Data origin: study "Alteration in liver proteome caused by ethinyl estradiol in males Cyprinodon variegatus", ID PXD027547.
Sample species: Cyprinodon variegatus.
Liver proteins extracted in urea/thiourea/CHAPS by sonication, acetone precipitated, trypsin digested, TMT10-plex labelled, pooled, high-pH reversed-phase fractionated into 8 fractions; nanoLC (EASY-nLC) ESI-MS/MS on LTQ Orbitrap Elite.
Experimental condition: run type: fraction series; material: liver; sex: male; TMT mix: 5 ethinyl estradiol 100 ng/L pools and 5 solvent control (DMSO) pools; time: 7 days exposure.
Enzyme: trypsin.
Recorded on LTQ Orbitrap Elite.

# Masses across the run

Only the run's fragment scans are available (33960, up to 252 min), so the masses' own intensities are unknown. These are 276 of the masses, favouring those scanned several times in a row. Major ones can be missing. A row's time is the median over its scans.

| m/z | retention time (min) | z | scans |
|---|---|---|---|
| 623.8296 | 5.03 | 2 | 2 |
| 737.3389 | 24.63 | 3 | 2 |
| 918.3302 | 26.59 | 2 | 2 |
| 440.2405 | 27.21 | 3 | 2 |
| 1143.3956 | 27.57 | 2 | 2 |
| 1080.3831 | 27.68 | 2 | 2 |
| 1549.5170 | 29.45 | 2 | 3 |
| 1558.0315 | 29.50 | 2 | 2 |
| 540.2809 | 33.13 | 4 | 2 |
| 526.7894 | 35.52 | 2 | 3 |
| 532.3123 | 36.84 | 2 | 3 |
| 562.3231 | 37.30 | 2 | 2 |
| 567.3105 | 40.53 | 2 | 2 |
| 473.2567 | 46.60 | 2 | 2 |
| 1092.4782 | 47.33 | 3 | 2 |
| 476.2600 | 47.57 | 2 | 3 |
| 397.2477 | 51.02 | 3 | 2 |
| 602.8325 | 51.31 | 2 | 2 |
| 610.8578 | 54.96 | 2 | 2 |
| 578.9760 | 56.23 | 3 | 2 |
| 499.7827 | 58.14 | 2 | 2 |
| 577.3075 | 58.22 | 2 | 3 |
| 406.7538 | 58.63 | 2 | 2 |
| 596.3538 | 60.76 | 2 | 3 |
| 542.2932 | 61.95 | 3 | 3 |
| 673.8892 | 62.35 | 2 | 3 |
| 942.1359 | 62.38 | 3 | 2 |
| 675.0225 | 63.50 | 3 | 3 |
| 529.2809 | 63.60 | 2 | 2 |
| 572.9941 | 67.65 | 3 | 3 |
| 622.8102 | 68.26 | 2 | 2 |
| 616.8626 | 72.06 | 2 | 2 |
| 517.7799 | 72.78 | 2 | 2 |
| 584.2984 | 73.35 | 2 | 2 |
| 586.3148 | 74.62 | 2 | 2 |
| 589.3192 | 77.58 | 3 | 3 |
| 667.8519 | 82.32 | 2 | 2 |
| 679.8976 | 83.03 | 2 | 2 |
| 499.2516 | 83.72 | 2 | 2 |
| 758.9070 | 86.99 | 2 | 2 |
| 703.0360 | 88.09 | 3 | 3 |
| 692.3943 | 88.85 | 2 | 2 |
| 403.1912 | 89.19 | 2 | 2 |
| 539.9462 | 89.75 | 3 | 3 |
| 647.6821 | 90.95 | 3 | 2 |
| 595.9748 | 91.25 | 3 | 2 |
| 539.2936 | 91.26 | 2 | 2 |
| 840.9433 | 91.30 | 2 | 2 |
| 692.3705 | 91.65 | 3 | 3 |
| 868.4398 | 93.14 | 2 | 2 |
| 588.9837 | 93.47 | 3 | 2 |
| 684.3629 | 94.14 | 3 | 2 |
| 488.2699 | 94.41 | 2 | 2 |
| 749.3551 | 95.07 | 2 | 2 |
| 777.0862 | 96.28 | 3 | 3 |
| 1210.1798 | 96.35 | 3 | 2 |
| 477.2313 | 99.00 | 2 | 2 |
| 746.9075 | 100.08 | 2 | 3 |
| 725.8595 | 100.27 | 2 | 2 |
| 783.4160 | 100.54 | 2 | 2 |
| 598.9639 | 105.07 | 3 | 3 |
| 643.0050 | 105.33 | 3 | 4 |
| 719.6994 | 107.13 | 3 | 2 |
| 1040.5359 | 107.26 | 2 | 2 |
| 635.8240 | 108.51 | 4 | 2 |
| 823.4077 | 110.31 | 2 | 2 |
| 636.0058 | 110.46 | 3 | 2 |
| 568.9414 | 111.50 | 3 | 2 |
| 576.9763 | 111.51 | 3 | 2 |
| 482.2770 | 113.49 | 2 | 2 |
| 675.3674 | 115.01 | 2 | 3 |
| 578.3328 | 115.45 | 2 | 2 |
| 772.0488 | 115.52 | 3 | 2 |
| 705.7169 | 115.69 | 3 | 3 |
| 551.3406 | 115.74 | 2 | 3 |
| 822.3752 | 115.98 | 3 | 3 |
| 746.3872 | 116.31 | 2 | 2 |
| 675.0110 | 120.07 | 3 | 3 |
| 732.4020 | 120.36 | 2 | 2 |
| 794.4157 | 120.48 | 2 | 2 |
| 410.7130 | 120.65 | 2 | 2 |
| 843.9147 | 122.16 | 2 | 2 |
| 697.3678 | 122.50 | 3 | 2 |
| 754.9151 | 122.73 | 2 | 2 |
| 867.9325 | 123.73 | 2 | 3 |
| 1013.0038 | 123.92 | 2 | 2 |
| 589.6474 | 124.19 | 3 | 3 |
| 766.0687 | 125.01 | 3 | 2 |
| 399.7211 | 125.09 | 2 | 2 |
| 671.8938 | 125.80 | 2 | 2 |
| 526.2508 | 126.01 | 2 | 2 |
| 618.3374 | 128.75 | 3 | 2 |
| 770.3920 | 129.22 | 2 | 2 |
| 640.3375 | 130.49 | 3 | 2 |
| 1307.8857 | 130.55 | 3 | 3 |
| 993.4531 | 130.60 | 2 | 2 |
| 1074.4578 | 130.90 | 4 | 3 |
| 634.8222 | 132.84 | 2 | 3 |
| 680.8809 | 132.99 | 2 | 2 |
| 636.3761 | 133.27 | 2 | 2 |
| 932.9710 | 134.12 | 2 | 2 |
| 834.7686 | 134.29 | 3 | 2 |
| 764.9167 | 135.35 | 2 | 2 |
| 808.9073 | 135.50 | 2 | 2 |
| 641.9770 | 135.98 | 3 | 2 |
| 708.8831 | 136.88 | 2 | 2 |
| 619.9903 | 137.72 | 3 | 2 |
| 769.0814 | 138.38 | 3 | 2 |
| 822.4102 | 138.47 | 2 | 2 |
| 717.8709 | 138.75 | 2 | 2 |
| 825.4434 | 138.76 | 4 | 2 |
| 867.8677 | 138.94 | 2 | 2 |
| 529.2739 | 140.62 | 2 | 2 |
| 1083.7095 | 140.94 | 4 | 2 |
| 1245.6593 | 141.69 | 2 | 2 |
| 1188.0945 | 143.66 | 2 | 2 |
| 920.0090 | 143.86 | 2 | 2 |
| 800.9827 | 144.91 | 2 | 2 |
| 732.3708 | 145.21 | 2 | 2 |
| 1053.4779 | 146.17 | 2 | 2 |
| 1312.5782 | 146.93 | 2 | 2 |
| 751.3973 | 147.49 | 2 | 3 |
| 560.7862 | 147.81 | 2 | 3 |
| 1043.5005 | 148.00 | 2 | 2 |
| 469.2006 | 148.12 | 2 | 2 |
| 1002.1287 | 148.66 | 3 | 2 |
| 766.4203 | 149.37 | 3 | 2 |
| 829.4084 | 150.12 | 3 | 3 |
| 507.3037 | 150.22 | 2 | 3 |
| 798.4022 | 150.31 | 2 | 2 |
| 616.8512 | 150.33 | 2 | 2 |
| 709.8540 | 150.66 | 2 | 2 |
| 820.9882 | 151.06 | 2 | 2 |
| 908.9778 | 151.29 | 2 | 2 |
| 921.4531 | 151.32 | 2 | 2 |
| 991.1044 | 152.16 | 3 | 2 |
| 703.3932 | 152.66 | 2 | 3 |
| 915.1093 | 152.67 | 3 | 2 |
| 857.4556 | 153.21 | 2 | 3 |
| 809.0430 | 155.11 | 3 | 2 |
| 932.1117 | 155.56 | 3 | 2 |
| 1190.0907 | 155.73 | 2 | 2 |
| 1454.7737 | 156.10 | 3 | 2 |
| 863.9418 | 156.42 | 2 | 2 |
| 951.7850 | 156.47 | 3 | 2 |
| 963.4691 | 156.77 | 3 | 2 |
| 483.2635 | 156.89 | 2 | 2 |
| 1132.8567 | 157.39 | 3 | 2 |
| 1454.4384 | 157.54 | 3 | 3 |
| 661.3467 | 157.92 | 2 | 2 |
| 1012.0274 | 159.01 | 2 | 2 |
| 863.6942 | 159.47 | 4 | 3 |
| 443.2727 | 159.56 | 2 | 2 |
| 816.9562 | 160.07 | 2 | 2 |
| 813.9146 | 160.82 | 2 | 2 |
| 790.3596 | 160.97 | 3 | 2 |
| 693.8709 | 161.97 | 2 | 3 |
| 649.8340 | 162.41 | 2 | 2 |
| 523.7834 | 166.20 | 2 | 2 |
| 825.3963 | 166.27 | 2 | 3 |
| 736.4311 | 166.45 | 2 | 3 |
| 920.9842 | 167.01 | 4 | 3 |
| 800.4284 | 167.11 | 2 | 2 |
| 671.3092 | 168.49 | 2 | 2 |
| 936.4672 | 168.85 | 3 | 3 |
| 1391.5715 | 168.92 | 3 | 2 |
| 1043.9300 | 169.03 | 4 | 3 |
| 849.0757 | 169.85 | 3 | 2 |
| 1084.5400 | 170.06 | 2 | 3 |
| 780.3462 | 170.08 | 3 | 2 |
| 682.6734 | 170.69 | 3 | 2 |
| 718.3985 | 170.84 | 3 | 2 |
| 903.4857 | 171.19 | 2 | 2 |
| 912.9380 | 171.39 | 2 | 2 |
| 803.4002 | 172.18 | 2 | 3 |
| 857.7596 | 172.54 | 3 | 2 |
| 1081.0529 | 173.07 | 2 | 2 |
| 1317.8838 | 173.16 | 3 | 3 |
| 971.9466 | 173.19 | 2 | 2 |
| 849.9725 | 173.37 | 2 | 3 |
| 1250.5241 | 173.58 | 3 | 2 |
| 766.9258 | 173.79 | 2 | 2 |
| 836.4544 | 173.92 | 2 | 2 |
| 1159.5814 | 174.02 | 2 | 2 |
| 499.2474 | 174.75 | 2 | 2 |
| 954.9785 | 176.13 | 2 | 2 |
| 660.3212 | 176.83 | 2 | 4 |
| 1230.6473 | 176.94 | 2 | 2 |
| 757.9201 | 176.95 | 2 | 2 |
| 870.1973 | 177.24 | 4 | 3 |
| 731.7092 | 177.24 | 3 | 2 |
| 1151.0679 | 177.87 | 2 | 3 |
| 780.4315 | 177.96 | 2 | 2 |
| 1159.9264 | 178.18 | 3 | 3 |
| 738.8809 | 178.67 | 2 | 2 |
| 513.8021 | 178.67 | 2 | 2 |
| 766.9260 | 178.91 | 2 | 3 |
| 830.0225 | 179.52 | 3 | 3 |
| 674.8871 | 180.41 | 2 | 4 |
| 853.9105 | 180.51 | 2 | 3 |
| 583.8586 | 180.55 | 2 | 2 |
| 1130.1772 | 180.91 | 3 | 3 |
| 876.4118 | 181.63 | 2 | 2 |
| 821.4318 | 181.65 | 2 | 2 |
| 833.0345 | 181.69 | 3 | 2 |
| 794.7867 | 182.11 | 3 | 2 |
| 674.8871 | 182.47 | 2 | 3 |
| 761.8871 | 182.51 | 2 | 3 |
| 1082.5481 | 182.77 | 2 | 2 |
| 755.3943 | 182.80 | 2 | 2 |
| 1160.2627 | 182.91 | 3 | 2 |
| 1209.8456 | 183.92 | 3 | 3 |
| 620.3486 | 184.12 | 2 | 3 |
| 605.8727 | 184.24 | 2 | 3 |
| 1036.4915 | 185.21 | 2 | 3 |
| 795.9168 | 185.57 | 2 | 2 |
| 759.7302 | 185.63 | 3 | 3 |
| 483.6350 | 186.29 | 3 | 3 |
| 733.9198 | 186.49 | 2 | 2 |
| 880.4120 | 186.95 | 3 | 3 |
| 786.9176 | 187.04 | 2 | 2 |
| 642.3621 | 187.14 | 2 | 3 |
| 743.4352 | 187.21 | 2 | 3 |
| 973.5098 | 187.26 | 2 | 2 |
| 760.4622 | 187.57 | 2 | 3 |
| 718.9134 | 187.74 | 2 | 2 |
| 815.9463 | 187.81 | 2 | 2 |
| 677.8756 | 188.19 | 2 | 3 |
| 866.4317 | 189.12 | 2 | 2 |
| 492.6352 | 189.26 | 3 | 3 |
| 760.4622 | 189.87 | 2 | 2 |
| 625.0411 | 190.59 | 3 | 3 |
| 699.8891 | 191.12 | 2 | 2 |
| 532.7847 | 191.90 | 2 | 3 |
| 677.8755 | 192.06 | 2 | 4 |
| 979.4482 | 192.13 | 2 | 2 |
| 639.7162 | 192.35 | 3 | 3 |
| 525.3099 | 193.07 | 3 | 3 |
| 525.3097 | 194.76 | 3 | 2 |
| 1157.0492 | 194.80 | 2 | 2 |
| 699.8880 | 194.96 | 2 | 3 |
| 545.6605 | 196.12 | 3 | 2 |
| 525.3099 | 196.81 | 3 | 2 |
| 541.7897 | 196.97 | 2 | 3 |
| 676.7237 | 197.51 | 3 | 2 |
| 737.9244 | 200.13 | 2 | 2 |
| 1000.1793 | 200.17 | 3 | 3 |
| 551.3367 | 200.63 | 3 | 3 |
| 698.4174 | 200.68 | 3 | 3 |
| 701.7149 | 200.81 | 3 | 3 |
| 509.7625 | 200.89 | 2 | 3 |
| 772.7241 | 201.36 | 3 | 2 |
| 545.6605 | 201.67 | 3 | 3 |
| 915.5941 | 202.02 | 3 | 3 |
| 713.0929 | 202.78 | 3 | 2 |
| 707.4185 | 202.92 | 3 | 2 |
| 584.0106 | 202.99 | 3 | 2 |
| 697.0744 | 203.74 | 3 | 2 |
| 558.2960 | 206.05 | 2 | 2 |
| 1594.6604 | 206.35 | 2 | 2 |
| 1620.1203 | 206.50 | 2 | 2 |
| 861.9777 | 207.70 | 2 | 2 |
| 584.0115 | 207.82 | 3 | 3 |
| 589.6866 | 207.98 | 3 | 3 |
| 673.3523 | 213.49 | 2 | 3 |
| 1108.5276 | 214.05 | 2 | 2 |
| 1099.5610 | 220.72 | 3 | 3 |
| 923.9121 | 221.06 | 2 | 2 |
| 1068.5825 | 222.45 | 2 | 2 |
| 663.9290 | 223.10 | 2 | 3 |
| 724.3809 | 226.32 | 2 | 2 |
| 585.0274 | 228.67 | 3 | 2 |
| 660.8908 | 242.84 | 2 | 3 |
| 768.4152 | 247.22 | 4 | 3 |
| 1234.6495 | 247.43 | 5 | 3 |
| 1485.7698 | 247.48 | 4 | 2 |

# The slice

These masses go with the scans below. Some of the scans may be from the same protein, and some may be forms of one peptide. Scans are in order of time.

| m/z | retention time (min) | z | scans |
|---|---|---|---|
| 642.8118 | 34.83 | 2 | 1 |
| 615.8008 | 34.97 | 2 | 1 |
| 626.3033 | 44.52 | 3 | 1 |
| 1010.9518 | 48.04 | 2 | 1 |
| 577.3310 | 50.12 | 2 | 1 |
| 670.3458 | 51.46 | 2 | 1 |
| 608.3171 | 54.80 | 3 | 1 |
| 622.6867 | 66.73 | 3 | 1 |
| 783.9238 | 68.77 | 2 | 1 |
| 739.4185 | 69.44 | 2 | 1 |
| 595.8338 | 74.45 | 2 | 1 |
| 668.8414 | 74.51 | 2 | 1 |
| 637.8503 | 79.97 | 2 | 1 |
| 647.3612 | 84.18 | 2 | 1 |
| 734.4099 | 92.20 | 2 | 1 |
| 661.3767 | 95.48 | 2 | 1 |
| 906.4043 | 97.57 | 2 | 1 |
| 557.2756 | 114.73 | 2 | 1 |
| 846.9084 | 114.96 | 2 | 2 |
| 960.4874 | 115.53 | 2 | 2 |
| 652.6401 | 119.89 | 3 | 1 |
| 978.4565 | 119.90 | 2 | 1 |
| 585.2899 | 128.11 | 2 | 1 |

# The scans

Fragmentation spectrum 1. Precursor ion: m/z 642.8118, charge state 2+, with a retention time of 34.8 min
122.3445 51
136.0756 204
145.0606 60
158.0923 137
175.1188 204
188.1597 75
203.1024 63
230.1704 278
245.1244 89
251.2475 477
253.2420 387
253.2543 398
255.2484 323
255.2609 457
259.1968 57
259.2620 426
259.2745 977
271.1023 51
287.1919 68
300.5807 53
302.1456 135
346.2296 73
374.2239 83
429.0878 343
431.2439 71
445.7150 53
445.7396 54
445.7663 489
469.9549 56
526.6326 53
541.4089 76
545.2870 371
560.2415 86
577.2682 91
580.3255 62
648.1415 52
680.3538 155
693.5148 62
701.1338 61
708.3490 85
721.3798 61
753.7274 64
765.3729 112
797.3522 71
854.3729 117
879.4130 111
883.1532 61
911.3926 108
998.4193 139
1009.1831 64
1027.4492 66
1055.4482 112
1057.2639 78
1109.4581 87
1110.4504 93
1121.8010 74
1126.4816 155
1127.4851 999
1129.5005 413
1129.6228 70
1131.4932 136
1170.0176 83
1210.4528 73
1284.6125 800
ID: [+229.1629]-GSGGGYGGGSGSR
How sure: 0.99
Next best: none
Source protein: Keratin, type I cytoskeletal 9 (KRT9, P35527, Homo sapiens) (or a close relative), a common contaminant
Fragment annotation:
mz,ion
136.0756,imm(Y)
158.0923,y_1-NH3+
175.1188,y_1+
230.1704,intact tag
245.1244,y_2-NH3+
259.1968,a_1+
287.1919,b_1+
302.1456,y_3-NH3+
346.2296,a_2+
374.2239,b_2+
431.2439,b_3+
545.2870,b_5+
560.2415,y_7-NH3+
577.2682,y_7+
680.3538,a_6+
708.3490,b_6+
765.3729,b_7+
797.3522,y_9+
854.3729,y_10+
879.4130,b_9+
911.3926,y_11+
998.4193,y_12+
1284.6125,p+

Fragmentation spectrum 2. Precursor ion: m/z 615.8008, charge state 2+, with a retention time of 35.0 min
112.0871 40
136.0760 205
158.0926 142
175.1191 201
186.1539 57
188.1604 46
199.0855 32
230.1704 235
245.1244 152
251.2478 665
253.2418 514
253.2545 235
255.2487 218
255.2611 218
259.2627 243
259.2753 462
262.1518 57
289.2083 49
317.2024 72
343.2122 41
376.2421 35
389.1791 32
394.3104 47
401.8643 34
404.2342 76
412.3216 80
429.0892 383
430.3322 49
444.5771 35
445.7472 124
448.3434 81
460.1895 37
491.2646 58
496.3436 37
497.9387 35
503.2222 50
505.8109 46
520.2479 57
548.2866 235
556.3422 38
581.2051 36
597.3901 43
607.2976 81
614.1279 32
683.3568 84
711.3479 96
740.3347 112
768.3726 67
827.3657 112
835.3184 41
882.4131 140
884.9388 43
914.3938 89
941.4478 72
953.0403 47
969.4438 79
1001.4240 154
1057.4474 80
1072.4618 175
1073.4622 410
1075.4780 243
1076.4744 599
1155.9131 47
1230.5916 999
ID: [+229.1629]-SSSGYGGGSSR
How sure: 0.99
Next best: none
Source protein: Keratin, type I cytoskeletal 9 (KRT9, P35527, Homo sapiens) (or a close relative), a common contaminant
Fragment annotation:
mz,ion
112.0871,imm(R-NH3)
136.0760,imm(Y)
158.0926,y_1-NH3+
175.1191,y_1+
230.1704,intact tag
245.1244,y_2-NH3+
262.1518,y_2+
289.2083,a_1+
317.2024,b_1+
376.2421,a_2+
389.1791,y_4-NH3+
404.2342,b_2+
491.2646,b_3+
503.2222,y_6-NH3+
520.2479,y_6+
548.2866,b_4+
683.3568,a_5+
711.3479,b_5+
740.3347,y_8+
768.3726,b_6+
827.3657,y_9+
882.4131,b_8+
914.3938,y_10+
941.4478,a_9+
969.4438,b_9+
1230.5916,p+

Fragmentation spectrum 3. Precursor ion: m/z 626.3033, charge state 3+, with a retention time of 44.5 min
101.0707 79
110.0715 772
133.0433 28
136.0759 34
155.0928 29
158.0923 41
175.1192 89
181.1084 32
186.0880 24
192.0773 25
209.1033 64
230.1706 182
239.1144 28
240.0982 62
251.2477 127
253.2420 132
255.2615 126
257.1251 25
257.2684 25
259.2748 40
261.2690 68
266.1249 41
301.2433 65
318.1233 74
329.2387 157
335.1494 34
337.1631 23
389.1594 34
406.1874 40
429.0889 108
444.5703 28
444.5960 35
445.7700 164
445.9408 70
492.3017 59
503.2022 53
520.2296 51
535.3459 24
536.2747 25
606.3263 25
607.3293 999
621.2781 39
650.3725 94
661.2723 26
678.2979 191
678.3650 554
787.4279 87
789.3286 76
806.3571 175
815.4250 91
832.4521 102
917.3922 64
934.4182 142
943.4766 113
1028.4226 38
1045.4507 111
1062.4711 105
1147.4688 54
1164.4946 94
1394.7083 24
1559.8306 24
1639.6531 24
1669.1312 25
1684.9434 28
ID: [+229.1629]-VYDAHQQQGTNAC[+57.0215]R
How sure: 0.99
Next best: none
Source protein: Low density lipoprotein receptor-related protein 1Ab (A0A3Q2CY79)
Fragment annotation:
mz,ion
101.0707,imm(Q)
110.0715,imm(H)
133.0433,imm(C(cam))
136.0759,imm(Y)
158.0923,y_1-NH3+
175.1192,y_1+
181.1084,AH-CO internal
186.0880,QG internal
209.1033,AH internal
230.1706,intact tag
257.1251,QQ internal
266.1249,HQ internal
301.2433,a_1+
318.1233,y_2-NH3+
329.2387,b_1+
335.1494,y_2+
337.1631,AHQ internal
389.1594,y_3-NH3+
406.1874,y_3+
492.3017,b_2+
503.2022,y_4-NH3+
520.2296,y_4+
536.2747,b_7++
607.3293,b_3+
621.2781,y_5+
650.3725,a_4+
661.2723,y_6-NH3+
678.2979,y_6+
678.3650,b_4+
787.4279,a_5+
789.3286,y_7-NH3+
806.3571,y_7+
815.4250,b_5+
917.3922,y_8-NH3+
934.4182,y_8+
943.4766,b_6+
1045.4507,y_9-NH3+
1062.4711,y_9+

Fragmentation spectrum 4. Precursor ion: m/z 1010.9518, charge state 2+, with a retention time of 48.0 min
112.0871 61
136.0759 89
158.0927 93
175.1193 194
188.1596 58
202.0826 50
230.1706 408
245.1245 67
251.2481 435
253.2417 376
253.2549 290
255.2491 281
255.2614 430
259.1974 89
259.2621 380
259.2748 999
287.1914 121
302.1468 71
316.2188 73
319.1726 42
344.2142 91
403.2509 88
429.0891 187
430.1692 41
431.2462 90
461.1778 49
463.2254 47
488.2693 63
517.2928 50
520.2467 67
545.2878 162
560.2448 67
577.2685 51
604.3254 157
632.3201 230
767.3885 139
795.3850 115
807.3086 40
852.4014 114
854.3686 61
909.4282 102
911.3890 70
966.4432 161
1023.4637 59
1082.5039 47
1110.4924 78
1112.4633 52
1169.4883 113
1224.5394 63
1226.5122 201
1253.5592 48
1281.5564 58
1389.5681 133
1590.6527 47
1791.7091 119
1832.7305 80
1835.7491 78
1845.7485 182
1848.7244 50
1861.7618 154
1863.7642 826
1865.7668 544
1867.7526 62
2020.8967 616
Against scan 1, the neutral mass is about 736.28 Da heavier. Recurring here: that scan's b_1+, y_1+, y_7+, y_10+ and y_11+. Shifted by that mass: that scan's b_2+ to 1110.4924 (b_12+ here), b_5+ to 1281.5564 (b_15+ here).
ID: [+229.1629]-GGSGGSYGGGGSGGGYGGGSGSR
How sure: 0.99
Next best: none
Source protein: Keratin, type I cytoskeletal 9 (KRT9, P35527, Homo sapiens) (or a close relative), a common contaminant
Fragment annotation:
mz,ion
112.0871,imm(R-NH3)
136.0759,imm(Y)
158.0927,y_1-NH3+
175.1193,y_1+
202.0826,GSG internal
230.1706,intact tag
245.1245,y_2-NH3+
259.1974,a_1+
287.1914,b_1+
302.1468,y_3-NH3+
316.2188,a_2+
319.1726,y_3+
344.2142,b_2+
403.2509,a_3+
431.2462,b_3+
463.2254,y_5+
488.2693,b_4+
517.2928,a_5+
520.2467,y_6+
545.2878,b_5+
560.2448,y_7-NH3+
577.2685,y_7+
604.3254,a_6+
632.3201,b_6+
767.3885,a_7+
795.3850,b_7+
852.4014,b_8+
854.3686,y_10+
909.4282,b_9+
911.3890,y_11+
966.4432,b_10+
1023.4637,b_11+
1082.5039,a_12+
1110.4924,b_12+
1112.4633,y_14+
1169.4883,y_15+
1224.5394,b_14+
1226.5122,y_16+
1281.5564,b_15+
1389.5681,y_17+
1590.6527,y_20+
2020.8967,p+

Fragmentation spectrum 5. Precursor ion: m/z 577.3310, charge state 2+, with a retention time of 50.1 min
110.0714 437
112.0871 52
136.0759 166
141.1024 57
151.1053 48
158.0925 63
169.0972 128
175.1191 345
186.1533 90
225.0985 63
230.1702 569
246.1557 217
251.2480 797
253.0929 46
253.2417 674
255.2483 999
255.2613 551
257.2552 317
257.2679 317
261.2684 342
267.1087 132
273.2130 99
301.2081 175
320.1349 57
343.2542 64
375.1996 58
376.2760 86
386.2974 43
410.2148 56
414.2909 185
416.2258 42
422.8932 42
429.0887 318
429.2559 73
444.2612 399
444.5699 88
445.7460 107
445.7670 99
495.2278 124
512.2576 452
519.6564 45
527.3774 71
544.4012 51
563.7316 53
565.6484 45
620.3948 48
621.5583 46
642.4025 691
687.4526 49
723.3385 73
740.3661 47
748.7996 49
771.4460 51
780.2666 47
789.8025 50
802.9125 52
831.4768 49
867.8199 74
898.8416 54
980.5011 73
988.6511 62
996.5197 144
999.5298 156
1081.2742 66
ID: [+229.1629]-AIIDHEAR
How sure: 0.95
Next best: none
Source protein: palmitoyl-protein hydrolase (A0A3Q2GP35)
Fragment annotation:
mz,ion
110.0714,imm(H)
112.0871,imm(R-NH3)
158.0925,y_1-NH3+
175.1191,y_1+
230.1702,intact tag
246.1557,y_2+
273.2130,a_1+
301.2081,b_1+
375.1996,y_3+
386.2974,a_2+
414.2909,b_2+
445.7460,b_6-H2O++
495.2278,y_4-NH3+
512.2576,y_4+
527.3774,b_3+
642.4025,b_4+
723.3385,y_6-NH3+
740.3661,y_6+

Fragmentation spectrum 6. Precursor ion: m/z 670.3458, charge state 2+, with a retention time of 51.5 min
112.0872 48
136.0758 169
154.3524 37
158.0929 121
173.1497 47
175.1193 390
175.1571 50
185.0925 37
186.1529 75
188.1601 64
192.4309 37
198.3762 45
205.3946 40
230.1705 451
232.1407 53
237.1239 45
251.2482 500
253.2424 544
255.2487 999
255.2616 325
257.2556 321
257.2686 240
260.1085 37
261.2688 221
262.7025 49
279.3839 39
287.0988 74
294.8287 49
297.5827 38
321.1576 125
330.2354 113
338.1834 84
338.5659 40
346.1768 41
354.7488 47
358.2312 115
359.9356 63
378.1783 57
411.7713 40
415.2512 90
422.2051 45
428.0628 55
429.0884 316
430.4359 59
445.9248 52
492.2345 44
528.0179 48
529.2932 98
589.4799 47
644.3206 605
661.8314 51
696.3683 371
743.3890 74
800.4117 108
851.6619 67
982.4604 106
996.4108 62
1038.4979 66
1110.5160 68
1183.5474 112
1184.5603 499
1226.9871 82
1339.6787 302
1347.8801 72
ID: [+229.1629]-QGNDVGTTYR
How sure: 0.99
Next best: none
Source protein: Mitochondrial peptide methionine sulfoxide reductase (A0A3Q2EAV5)
Fragment annotation:
mz,ion
112.0872,imm(R-NH3)
136.0758,imm(Y)
158.0929,y_1-NH3+
175.1193,y_1+
230.1705,intact tag
287.0988,GND internal
321.1576,y_2-NH3+
330.2354,a_1+
338.1834,y_2+
358.2312,b_1+
415.2512,b_2+
422.2051,y_3-NH3+
529.2932,b_3+
644.3206,b_4+
661.8314,p-NH3++
696.3683,y_6+
743.3890,b_5+
800.4117,b_6+
982.4604,y_9+
1339.6787,p+

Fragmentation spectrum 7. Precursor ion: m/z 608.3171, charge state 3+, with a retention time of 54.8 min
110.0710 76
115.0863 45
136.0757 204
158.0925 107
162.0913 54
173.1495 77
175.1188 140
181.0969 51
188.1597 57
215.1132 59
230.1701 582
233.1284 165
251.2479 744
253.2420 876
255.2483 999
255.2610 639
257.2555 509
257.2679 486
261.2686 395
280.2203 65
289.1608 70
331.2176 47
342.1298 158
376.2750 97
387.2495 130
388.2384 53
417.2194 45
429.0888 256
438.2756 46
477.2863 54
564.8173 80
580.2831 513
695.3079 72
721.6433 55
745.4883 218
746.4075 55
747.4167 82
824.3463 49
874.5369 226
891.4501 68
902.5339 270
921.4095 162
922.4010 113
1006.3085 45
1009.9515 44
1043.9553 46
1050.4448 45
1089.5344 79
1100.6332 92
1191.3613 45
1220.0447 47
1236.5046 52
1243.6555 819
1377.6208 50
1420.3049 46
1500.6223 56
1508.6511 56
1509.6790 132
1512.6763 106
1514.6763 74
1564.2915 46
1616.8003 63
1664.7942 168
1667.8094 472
ID: [+229.1629]-K[+229.1629]GEEPEDYQGGR
How sure: 0.99
Next best: none
Source protein: Protein disulfide-isomerase A6 (A0A3Q2C8E9)
Fragment annotation:
mz,ion
136.0757,imm(Y)
158.0925,y_1-NH3+
175.1188,y_1+
215.1132,y_2-NH3+
230.1701,intact tag
289.1608,y_3+
342.1298,PED internal
387.2495,b_3++
417.2194,y_4+
564.8173,b_6++
580.2831,y_5+
695.3079,y_6+
745.4883,a_3+
824.3463,y_7+
874.5369,a_4+
902.5339,b_4+
921.4095,y_8+
1050.4448,y_9+
1236.5046,y_11+
1243.6555,b_7+

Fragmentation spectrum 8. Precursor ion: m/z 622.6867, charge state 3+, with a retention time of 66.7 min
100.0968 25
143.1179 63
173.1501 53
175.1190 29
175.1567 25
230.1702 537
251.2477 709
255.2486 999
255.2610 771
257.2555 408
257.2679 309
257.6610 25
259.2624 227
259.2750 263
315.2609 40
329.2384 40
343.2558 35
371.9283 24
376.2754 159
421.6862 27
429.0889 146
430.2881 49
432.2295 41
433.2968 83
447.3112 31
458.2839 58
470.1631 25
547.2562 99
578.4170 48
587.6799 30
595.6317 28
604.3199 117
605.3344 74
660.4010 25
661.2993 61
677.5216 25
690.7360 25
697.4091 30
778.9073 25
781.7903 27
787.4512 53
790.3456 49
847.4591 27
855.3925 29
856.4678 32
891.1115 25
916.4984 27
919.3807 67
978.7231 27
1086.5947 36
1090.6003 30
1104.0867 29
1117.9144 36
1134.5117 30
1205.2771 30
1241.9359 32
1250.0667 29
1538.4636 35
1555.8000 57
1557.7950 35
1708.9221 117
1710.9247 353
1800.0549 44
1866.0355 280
ID: [+229.1629]-SDDNEETIK[+229.1629]K[+229.1629]
How sure: 0.90
Next best: none
Source protein: Adenylate kinase isoenzyme 1 (AK1, A0A3Q2EBU4)
Fragment annotation:
mz,ion
230.1702,intact tag
376.2754,y_1+
432.2295,b_2+
547.2562,b_3+
660.4010,y_7++
661.2993,b_4+
790.3456,b_5+
919.3807,b_6+
1866.0355,p+

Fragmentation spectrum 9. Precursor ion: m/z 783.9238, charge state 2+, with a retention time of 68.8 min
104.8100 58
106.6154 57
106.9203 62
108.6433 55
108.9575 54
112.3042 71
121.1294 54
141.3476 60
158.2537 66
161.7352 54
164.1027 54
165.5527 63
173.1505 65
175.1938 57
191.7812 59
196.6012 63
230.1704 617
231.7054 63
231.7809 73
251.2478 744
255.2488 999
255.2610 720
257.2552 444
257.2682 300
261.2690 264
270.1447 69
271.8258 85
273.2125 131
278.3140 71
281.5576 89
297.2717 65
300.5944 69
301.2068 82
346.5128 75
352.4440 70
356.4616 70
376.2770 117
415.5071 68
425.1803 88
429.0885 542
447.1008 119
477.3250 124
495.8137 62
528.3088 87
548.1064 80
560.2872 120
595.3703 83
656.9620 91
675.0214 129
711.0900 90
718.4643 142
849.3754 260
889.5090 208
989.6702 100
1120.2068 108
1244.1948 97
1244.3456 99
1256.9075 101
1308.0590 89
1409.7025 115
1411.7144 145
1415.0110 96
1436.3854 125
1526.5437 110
ID: [+229.1629]-ASGDSSDQLTK[+229.1629]
How sure: 0.75
Next best: none
Source protein: CAP-GLY domain containing linker protein 1a (A0A3Q2DMJ4), if the peptide is right
Fragment annotation:
mz,ion
230.1704,intact tag
273.2125,a_1+
301.2068,b_1+
376.2770,y_1+
477.3250,y_2+
560.2872,b_4+
718.4643,y_4+
849.3754,b_7+

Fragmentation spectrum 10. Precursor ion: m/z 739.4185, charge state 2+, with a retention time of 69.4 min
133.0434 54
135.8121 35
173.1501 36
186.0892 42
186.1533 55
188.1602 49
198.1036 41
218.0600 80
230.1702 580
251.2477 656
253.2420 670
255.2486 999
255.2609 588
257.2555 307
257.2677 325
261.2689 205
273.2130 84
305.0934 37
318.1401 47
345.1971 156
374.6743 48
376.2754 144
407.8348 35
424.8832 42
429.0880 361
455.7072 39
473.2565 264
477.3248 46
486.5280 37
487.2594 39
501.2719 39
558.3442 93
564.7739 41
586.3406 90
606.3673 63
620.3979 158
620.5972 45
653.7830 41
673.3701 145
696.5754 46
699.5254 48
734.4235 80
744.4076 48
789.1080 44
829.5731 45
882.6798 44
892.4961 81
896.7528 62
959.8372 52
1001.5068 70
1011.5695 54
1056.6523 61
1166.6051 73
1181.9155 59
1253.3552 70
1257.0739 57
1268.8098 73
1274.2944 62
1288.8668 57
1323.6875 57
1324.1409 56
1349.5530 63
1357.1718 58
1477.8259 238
ID: [+229.1629]-DQLSAQETK[+229.1629]
How sure: 0.99
Next best: none
Source protein: CAP-GLY domain containing linker protein 1a (A0A3Q2DMJ4)
Fragment annotation:
mz,ion
230.1702,intact tag
345.1971,b_1+
376.2754,y_1+
473.2565,b_2+
477.3248,y_2+
558.3442,a_3+
586.3406,b_3+
606.3673,y_3+
673.3701,b_4+
734.4235,y_4+
744.4076,b_5+
892.4961,y_6+
1001.5068,b_7+
1477.8259,p+

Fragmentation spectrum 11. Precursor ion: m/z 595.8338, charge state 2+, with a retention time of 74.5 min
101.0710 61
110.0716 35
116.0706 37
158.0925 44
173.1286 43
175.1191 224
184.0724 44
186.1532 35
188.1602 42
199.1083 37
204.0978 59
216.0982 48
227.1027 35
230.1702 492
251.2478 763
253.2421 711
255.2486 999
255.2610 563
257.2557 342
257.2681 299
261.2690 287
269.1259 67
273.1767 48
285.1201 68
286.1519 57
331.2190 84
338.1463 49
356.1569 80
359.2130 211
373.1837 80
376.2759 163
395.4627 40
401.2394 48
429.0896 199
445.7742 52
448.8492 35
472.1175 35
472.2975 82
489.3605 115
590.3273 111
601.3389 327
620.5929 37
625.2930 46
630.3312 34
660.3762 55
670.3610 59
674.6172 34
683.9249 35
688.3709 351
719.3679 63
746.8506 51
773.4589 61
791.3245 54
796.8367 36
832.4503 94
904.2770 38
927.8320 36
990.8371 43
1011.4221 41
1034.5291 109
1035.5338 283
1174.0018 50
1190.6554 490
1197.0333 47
ID: [+229.1629]-EIESLSQR
How sure: 0.75
Next best: none
Source protein: CAP-GLY domain containing linker protein 1a (A0A3Q2DMJ4), if the peptide is right
Fragment annotation:
mz,ion
101.0710,imm(Q)
158.0925,y_1-NH3+
175.1191,y_1+
230.1702,intact tag
286.1519,y_2-NH3+
331.2190,a_1+
359.2130,b_1+
373.1837,y_3-NH3+
472.2975,b_2+
590.3273,y_5+
601.3389,b_3+
660.3762,a_4+
670.3610,b_4-H2O+
688.3709,b_4+
719.3679,y_6+
832.4503,y_7+
1190.6554,p+

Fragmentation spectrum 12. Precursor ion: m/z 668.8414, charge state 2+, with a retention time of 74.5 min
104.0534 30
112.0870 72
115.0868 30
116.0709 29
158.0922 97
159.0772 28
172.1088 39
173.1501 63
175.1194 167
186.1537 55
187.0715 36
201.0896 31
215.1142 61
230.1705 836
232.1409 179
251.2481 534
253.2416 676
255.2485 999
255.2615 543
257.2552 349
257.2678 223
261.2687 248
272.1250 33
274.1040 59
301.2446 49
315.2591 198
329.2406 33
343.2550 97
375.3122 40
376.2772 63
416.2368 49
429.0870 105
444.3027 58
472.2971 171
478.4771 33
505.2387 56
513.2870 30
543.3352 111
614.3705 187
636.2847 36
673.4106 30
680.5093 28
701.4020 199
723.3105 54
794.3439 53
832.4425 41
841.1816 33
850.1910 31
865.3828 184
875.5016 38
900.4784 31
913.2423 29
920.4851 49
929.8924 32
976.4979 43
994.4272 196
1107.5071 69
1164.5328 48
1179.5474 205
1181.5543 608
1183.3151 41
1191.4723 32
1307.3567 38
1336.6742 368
ID: [+229.1629]-IEAASMSGEGR
How sure: 0.99
Next best: none
Source protein: Low density lipoprotein receptor-related protein 1Ab (A0A3Q2CY79)
Fragment annotation:
mz,ion
104.0534,imm(M)
112.0870,imm(R-NH3)
158.0922,y_1-NH3+
175.1194,y_1+
215.1142,y_2-NH3+
230.1705,intact tag
232.1409,y_2+
272.1250,EAA internal
274.1040,SGE internal
315.2591,a_1+
343.2550,b_1+
444.3027,a_2+
472.2971,b_2+
505.2387,y_5+
543.3352,b_3+
614.3705,b_4+
673.4106,a_5+
701.4020,b_5+
723.3105,y_7+
794.3439,y_8+
832.4425,b_6+
865.3828,y_9+
976.4979,b_8+
994.4272,y_10+
1336.6742,p+

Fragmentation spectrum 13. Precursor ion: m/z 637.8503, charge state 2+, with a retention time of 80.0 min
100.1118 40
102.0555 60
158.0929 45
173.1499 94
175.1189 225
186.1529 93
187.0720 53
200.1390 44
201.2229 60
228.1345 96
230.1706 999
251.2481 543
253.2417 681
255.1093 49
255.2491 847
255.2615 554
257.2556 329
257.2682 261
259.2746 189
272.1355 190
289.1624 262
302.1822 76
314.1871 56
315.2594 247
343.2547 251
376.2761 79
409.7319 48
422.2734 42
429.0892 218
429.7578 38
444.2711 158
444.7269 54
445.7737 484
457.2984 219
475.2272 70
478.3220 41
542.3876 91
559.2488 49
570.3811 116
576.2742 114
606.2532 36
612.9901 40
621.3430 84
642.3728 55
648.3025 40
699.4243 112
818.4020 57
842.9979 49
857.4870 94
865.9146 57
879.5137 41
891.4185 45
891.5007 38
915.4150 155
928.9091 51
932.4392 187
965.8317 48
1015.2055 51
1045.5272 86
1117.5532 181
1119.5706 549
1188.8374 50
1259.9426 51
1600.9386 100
ID: [+229.1629]-INLETGENR
How sure: 0.99
Next best: none
Source protein: Low density lipoprotein receptor-related protein 1Ab (A0A3Q2CY79)
Fragment annotation:
mz,ion
102.0555,imm(E)
158.0929,y_1-NH3+
175.1189,y_1+
230.1706,intact tag
272.1355,y_2-NH3+
289.1624,y_2+
315.2594,a_1+
343.2547,b_1+
457.2984,b_2+
475.2272,y_4+
542.3876,a_3+
559.2488,y_5-NH3+
570.3811,b_3+
576.2742,y_5+
699.4243,b_4+
818.4020,y_7+
857.4870,b_6+
915.4150,y_8-NH3+
932.4392,y_8+

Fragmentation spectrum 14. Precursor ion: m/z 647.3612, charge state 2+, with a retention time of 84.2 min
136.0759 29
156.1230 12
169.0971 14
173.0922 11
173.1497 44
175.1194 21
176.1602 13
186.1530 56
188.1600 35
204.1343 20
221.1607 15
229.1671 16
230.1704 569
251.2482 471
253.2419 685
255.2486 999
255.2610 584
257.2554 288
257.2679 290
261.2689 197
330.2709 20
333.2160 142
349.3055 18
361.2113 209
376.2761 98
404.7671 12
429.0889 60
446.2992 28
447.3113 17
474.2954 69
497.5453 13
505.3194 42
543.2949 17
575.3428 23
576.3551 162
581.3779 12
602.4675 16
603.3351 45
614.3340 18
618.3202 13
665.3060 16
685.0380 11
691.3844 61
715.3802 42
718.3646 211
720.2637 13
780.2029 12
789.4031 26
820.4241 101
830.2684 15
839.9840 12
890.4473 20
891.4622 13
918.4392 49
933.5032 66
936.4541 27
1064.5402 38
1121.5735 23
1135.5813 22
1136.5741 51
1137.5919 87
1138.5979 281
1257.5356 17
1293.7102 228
ID: [+229.1629]-MIEDAEK[+229.1629]
How sure: 0.98
Next best: none
Source protein: Cystathionine beta-synthase (A0A3Q2D3F5)
Fragment annotation:
mz,ion
230.1704,intact tag
333.2160,a_1+
361.2113,b_1+
376.2761,y_1+
446.2992,a_2+
474.2954,b_2+
505.3194,y_2+
575.3428,a_3+
576.3551,y_3+
603.3351,b_3+
691.3844,y_4+
718.3646,b_4+
789.4031,b_5+
820.4241,y_5+
890.4473,a_6+
918.4392,b_6+
933.5032,y_6+
1293.7102,p+

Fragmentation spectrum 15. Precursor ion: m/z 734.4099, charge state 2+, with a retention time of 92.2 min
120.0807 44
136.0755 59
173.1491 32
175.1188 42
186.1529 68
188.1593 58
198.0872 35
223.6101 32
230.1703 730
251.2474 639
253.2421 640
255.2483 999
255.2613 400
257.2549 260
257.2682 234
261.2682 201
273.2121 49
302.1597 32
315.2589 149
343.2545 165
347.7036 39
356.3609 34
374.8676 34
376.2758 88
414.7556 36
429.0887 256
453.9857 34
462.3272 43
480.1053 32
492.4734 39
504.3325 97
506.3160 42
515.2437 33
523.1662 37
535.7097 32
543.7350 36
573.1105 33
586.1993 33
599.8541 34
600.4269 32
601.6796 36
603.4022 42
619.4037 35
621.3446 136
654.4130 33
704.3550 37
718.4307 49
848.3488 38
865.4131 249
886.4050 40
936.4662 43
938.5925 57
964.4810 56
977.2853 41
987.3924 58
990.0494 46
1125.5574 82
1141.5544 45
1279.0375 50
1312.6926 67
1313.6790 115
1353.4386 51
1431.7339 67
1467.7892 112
ID: [+229.1629]-IYDEDVQK[+229.1629]
How sure: 0.99
Next best: none
Source protein: Low density lipoprotein receptor-related protein 1Ab (A0A3Q2CY79)
Fragment annotation:
mz,ion
136.0755,imm(Y)
230.1703,intact tag
315.2589,a_1+
343.2545,b_1+
376.2758,y_1+
504.3325,y_2+
506.3160,b_2+
603.4022,y_3+
621.3446,b_3+
718.4307,y_4+
865.4131,b_5+
964.4810,b_6+
1125.5574,y_7+

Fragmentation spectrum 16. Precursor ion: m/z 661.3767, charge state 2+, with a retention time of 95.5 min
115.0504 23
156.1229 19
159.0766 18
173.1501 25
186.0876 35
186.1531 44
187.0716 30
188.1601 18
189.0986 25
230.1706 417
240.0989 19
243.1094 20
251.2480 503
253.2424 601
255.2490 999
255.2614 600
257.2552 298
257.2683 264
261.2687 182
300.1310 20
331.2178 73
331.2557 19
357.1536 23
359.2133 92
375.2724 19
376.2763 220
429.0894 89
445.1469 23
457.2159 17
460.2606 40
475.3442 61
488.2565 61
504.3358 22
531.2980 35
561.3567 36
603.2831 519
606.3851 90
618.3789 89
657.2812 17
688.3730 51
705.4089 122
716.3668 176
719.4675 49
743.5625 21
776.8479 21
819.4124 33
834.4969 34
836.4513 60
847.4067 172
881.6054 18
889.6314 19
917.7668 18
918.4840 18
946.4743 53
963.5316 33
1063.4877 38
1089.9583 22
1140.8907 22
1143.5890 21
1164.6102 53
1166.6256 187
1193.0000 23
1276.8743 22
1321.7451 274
ID: [+229.1629]-EEDIMVK[+229.1629]
How sure: 0.99
Next best: none
Source protein: Cystathionine beta-synthase (A0A3Q2D3F5)
Fragment annotation:
mz,ion
230.1706,intact tag
331.2178,a_1+
359.2133,b_1+
376.2763,y_1+
460.2606,a_2+
475.3442,y_2+
488.2565,b_2+
603.2831,b_3+
606.3851,y_3+
688.3730,a_4+
716.3668,b_4+
719.4675,y_4+
819.4124,a_5+
834.4969,y_5+
847.4067,b_5+
918.4840,a_6+
946.4743,b_6+
963.5316,y_6+
1321.7451,p+

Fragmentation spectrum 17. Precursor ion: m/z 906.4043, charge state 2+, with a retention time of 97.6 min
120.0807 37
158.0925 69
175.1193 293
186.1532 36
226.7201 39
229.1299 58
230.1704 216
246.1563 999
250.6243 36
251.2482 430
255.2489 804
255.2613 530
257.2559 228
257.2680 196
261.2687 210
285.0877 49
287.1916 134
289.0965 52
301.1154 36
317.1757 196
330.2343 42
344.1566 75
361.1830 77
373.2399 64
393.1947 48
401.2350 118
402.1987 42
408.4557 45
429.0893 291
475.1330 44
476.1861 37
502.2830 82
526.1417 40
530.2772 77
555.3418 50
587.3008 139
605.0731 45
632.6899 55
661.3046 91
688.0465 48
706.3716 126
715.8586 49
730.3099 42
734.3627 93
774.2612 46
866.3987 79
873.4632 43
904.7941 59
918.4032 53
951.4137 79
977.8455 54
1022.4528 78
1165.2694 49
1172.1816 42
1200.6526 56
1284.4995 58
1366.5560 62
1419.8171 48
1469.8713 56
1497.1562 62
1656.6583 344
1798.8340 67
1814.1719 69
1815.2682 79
ID: [+229.1629]-GNEGFC[+57.0215]GAENWDAR
How sure: 0.99
Next best: none
Source protein: Cytosol aminopeptidase (A0A3Q2CQQ2)
Fragment annotation:
mz,ion
120.0807,imm(F)
158.0925,y_1-NH3+
175.1193,y_1+
229.1299,y_2-NH3+
230.1704,intact tag
246.1563,y_2+
287.1916,b_1+
289.0965,C[+57.0215]GA internal
301.1154,NEG internal
344.1566,y_3-NH3+
361.1830,y_3+
373.2399,a_2+
401.2350,b_2+
502.2830,a_3+
530.2772,b_3+
587.3008,b_4+
661.3046,y_5+
706.3716,a_5+
734.3627,b_5+
918.4032,y_8+
951.4137,b_7+
1022.4528,b_8+

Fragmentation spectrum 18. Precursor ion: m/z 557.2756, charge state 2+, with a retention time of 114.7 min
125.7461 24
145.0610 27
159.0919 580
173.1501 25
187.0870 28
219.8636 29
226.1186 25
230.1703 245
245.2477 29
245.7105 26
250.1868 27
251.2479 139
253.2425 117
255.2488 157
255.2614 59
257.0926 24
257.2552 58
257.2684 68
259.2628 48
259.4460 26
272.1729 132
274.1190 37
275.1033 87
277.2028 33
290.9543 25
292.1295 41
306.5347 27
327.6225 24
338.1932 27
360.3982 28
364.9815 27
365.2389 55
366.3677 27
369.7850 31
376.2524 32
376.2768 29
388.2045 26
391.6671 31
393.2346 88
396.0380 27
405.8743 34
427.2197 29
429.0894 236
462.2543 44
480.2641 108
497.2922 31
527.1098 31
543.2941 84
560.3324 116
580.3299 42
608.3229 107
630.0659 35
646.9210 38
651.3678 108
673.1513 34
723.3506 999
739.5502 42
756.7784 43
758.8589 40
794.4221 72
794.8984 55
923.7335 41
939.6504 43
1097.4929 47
ID: not identified

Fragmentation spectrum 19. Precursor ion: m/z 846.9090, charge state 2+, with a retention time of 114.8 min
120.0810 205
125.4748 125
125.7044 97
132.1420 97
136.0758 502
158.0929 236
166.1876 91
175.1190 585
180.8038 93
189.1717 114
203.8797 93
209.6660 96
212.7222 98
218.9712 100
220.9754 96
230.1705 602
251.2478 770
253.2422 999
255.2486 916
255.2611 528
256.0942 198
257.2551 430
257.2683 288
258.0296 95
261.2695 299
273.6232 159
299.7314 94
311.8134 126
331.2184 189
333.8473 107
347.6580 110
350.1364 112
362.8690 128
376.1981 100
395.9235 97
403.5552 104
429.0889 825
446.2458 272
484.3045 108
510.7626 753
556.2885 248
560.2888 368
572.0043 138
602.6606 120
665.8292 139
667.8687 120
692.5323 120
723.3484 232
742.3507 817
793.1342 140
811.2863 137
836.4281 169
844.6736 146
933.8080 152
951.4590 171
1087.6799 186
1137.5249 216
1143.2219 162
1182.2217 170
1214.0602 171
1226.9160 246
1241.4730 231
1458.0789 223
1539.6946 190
ID: [+229.1629]-TDNYIDGEYFAR
How sure: 0.99
Next best: none
Source protein: AMP deaminase (A0A3Q2EIC3)
Fragment annotation:
mz,ion
120.0810,imm(F)
136.0758,imm(Y)
158.0929,y_1-NH3+
175.1190,y_1+
230.1705,intact tag
331.2184,b_1+
350.1364,GEY internal
376.1981,y_3-NH3+
446.2458,b_2+
556.2885,y_4+
560.2888,b_3+
723.3484,b_4+
742.3507,y_6+
836.4281,b_5+
951.4590,b_6+
1137.5249,b_8+

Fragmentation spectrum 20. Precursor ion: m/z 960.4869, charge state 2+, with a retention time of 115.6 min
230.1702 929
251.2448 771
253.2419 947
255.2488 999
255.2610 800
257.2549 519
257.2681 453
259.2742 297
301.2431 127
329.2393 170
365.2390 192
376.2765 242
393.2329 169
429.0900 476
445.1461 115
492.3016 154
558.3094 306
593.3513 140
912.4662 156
ID: [+229.1629]-YVTGFDSVDDESK[+229.1629]
How sure: 0.85
Next best: none
Source protein: AMP deaminase (A0A3Q2EIC3)
Fragment annotation:
mz,ion
230.1702,intact tag
365.2390,a_1+
376.2765,y_1+
393.2329,b_1+
492.3016,b_2+
593.3513,b_3+
912.4662,b_6+

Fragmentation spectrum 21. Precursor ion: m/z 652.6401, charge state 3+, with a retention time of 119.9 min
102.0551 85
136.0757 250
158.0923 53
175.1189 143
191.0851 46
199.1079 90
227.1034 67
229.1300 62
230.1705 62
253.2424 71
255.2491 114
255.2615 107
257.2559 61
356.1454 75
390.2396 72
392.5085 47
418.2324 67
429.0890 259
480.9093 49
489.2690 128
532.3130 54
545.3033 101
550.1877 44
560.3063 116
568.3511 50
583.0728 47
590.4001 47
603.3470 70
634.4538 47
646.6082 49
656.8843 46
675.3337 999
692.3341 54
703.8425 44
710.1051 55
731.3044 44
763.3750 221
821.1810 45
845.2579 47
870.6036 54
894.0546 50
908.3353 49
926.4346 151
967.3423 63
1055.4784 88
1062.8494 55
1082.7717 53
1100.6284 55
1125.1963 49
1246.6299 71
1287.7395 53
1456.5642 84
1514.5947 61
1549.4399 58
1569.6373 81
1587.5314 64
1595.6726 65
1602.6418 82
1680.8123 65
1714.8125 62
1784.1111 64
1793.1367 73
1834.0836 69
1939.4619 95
ID: [+229.1629]-GMAADPEEYSMGELAR
How sure: 0.99
Next best: none
Source protein: NADPH--cytochrome P450 reductase (POR, A0A3Q2CN51)
Fragment annotation:
mz,ion
102.0551,imm(E)
136.0757,imm(Y)
158.0923,y_1-NH3+
175.1189,y_1+
199.1079,PE-CO internal
227.1034,PE internal
229.1300,y_2-NH3+
230.1705,intact tag
356.1454,PEE internal
390.2396,a_2+
418.2324,b_2+
489.2690,b_3+
532.3130,a_4+
545.3033,y_5+
560.3063,b_4+
675.3337,b_5+
763.3750,y_7+
926.4346,y_8+
1055.4784,y_9+

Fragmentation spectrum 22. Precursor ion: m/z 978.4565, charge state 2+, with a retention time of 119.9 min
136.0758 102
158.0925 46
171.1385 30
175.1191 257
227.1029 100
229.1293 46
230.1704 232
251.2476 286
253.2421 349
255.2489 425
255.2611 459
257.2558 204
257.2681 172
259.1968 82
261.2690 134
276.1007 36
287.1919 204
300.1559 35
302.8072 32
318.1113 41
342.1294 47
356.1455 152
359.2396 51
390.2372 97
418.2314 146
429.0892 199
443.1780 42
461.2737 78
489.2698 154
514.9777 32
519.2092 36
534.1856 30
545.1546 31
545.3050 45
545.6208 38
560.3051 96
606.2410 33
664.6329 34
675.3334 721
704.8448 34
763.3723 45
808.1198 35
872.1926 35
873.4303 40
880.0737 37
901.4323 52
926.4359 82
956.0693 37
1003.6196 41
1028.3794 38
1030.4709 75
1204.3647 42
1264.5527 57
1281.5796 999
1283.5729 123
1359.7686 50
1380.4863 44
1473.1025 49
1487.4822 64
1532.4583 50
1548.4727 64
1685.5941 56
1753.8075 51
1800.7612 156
The same neutral mass as scan 21, in a different charge state and at about the same time. Recurring here: that scan's b_2+, b_3+, b_4+, b_5+, y_1+, y_5+, y_7+ and y_8+.
ID: [+229.1629]-GMAADPEEYSMGELAR
How sure: 0.99
Next best: none
Source protein: NADPH--cytochrome P450 reductase (POR, A0A3Q2CN51)
Fragment annotation:
mz,ion
136.0758,imm(Y)
158.0925,y_1-NH3+
175.1191,y_1+
227.1029,PE internal
229.1293,y_2-NH3+
230.1704,intact tag
259.1968,a_1+
276.1007,SMG internal
287.1919,b_1+
300.1559,GEL internal
318.1113,MGE internal
342.1294,DPE internal
356.1455,PEE internal
359.2396,y_3+
390.2372,a_2+
418.2314,b_2+
461.2737,a_3+
489.2698,b_3+
519.2092,PEEY internal
545.3050,y_5+
560.3051,b_4+
606.2410,PEEYS internal
675.3334,b_5+
763.3723,y_7+
873.4303,a_7+
901.4323,b_7+
926.4359,y_8+
1030.4709,b_8+
1264.5527,y_11-NH3+
1281.5796,y_11+

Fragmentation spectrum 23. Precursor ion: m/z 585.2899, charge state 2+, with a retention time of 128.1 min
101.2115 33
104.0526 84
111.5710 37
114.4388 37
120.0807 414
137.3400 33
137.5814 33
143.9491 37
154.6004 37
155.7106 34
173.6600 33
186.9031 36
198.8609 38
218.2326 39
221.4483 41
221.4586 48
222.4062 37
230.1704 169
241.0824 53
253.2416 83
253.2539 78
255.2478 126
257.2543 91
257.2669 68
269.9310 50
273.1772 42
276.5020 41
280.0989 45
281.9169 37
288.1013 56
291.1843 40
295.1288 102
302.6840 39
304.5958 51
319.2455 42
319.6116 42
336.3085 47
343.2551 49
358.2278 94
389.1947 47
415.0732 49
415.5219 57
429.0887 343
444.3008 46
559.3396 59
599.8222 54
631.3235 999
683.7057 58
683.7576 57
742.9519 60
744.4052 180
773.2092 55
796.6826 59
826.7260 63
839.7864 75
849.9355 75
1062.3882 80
ID: [+229.1629]-QASDIMFE
How sure: 0.30
Next best: none
Source protein: Lumican (A0A3Q2CW06), if the peptide is right
Fragment annotation:
mz,ion
104.0526,imm(M)
120.0807,imm(F)
230.1704,intact tag
295.1288,y_2+
358.2278,b_1+
631.3235,b_4+
744.4052,b_5+

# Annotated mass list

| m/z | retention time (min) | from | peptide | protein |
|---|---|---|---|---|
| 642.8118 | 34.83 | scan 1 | [+229.1629]-GSGGGYGGGSGSR | KRT9 of Homo sapiens (or a close relative), a contaminant |
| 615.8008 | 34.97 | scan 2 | [+229.1629]-SSSGYGGGSSR | KRT9 of Homo sapiens (or a close relative), a contaminant |
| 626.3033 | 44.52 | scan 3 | [+229.1629]-VYDAHQQQGTNAC[+57.0215]R | Low density lipoprotein receptor-related protein 1Ab (A0A3Q2CY79) |
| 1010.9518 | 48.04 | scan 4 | [+229.1629]-GGSGGSYGGGGSGGGYGGGSGSR | KRT9 of Homo sapiens (or a close relative), a contaminant |
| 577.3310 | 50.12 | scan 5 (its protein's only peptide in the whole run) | [+229.1629]-AIIDHEAR | palmitoyl-protein hydrolase (A0A3Q2GP35) (rests on one peptide) |
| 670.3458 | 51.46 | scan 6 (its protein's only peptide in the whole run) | [+229.1629]-QGNDVGTTYR | Mitochondrial peptide methionine sulfoxide reductase (A0A3Q2EAV5) (rests on one peptide) |
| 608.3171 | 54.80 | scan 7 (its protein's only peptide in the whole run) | [+229.1629]-K[+229.1629]GEEPEDYQGGR | Protein disulfide-isomerase A6 (A0A3Q2C8E9) (rests on one peptide) |
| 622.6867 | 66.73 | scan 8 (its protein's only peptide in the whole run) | [+229.1629]-SDDNEETIK[+229.1629]K[+229.1629] | AK1 (rests on one peptide) |
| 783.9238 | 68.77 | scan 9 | [+229.1629]-ASGDSSDQLTK[+229.1629] (uncertain) | CAP-GLY domain containing linker protein 1a (A0A3Q2DMJ4), if the peptide is right |
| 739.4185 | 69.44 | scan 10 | [+229.1629]-DQLSAQETK[+229.1629] | CAP-GLY domain containing linker protein 1a (A0A3Q2DMJ4) |
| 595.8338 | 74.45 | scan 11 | [+229.1629]-EIESLSQR (uncertain) | CAP-GLY domain containing linker protein 1a (A0A3Q2DMJ4), if the peptide is right |
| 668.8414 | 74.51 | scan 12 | [+229.1629]-IEAASMSGEGR | Low density lipoprotein receptor-related protein 1Ab (A0A3Q2CY79) |
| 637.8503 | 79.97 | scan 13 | [+229.1629]-INLETGENR | Low density lipoprotein receptor-related protein 1Ab (A0A3Q2CY79) |
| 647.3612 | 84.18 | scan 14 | [+229.1629]-MIEDAEK[+229.1629] | Cystathionine beta-synthase (A0A3Q2D3F5) |
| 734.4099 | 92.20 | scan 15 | [+229.1629]-IYDEDVQK[+229.1629] | Low density lipoprotein receptor-related protein 1Ab (A0A3Q2CY79) |
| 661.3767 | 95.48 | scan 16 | [+229.1629]-EEDIMVK[+229.1629] | Cystathionine beta-synthase (A0A3Q2D3F5) |
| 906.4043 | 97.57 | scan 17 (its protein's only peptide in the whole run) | [+229.1629]-GNEGFC[+57.0215]GAENWDAR | Cytosol aminopeptidase (A0A3Q2CQQ2) (rests on one peptide) |
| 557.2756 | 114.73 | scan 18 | unassigned | - |
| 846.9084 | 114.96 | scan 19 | [+229.1629]-TDNYIDGEYFAR | AMP deaminase (A0A3Q2EIC3) |
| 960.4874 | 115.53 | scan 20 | [+229.1629]-YVTGFDSVDDESK[+229.1629] | AMP deaminase (A0A3Q2EIC3) |
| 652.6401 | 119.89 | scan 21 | [+229.1629]-GMAADPEEYSMGELAR | POR |
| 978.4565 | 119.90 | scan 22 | [+229.1629]-GMAADPEEYSMGELAR | POR |
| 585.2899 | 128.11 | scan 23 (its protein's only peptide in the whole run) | [+229.1629]-QASDIMFE (only a guess) | Lumican (A0A3Q2CW06), if the peptide is right (rests on one peptide) |

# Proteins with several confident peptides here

- Scans 1, 2 and 4: 3 peptides of Keratin, type I cytoskeletal 9 (KRT9, P35527, Homo sapiens), a common contaminant. These scans cover residues 49-59 and 491-513 of its 623 residues.
- Scans 3, 12, 13 and 15: 4 peptides of Low density lipoprotein receptor-related protein 1Ab (A0A3Q2CY79). These scans cover residues 763-776, 1348-1358, 1770-1777 and 2012-2020 of its 4441 residues.
- Scans 14 and 16: 2 peptides of Cystathionine beta-synthase (A0A3Q2D3F5). These scans cover residues 150-156 and 423-429 of its 584 residues.
- Scans 19 and 20: 2 peptides of AMP deaminase (A0A3Q2EIC3). These scans cover residues 414-425 and 525-537 of its 776 residues.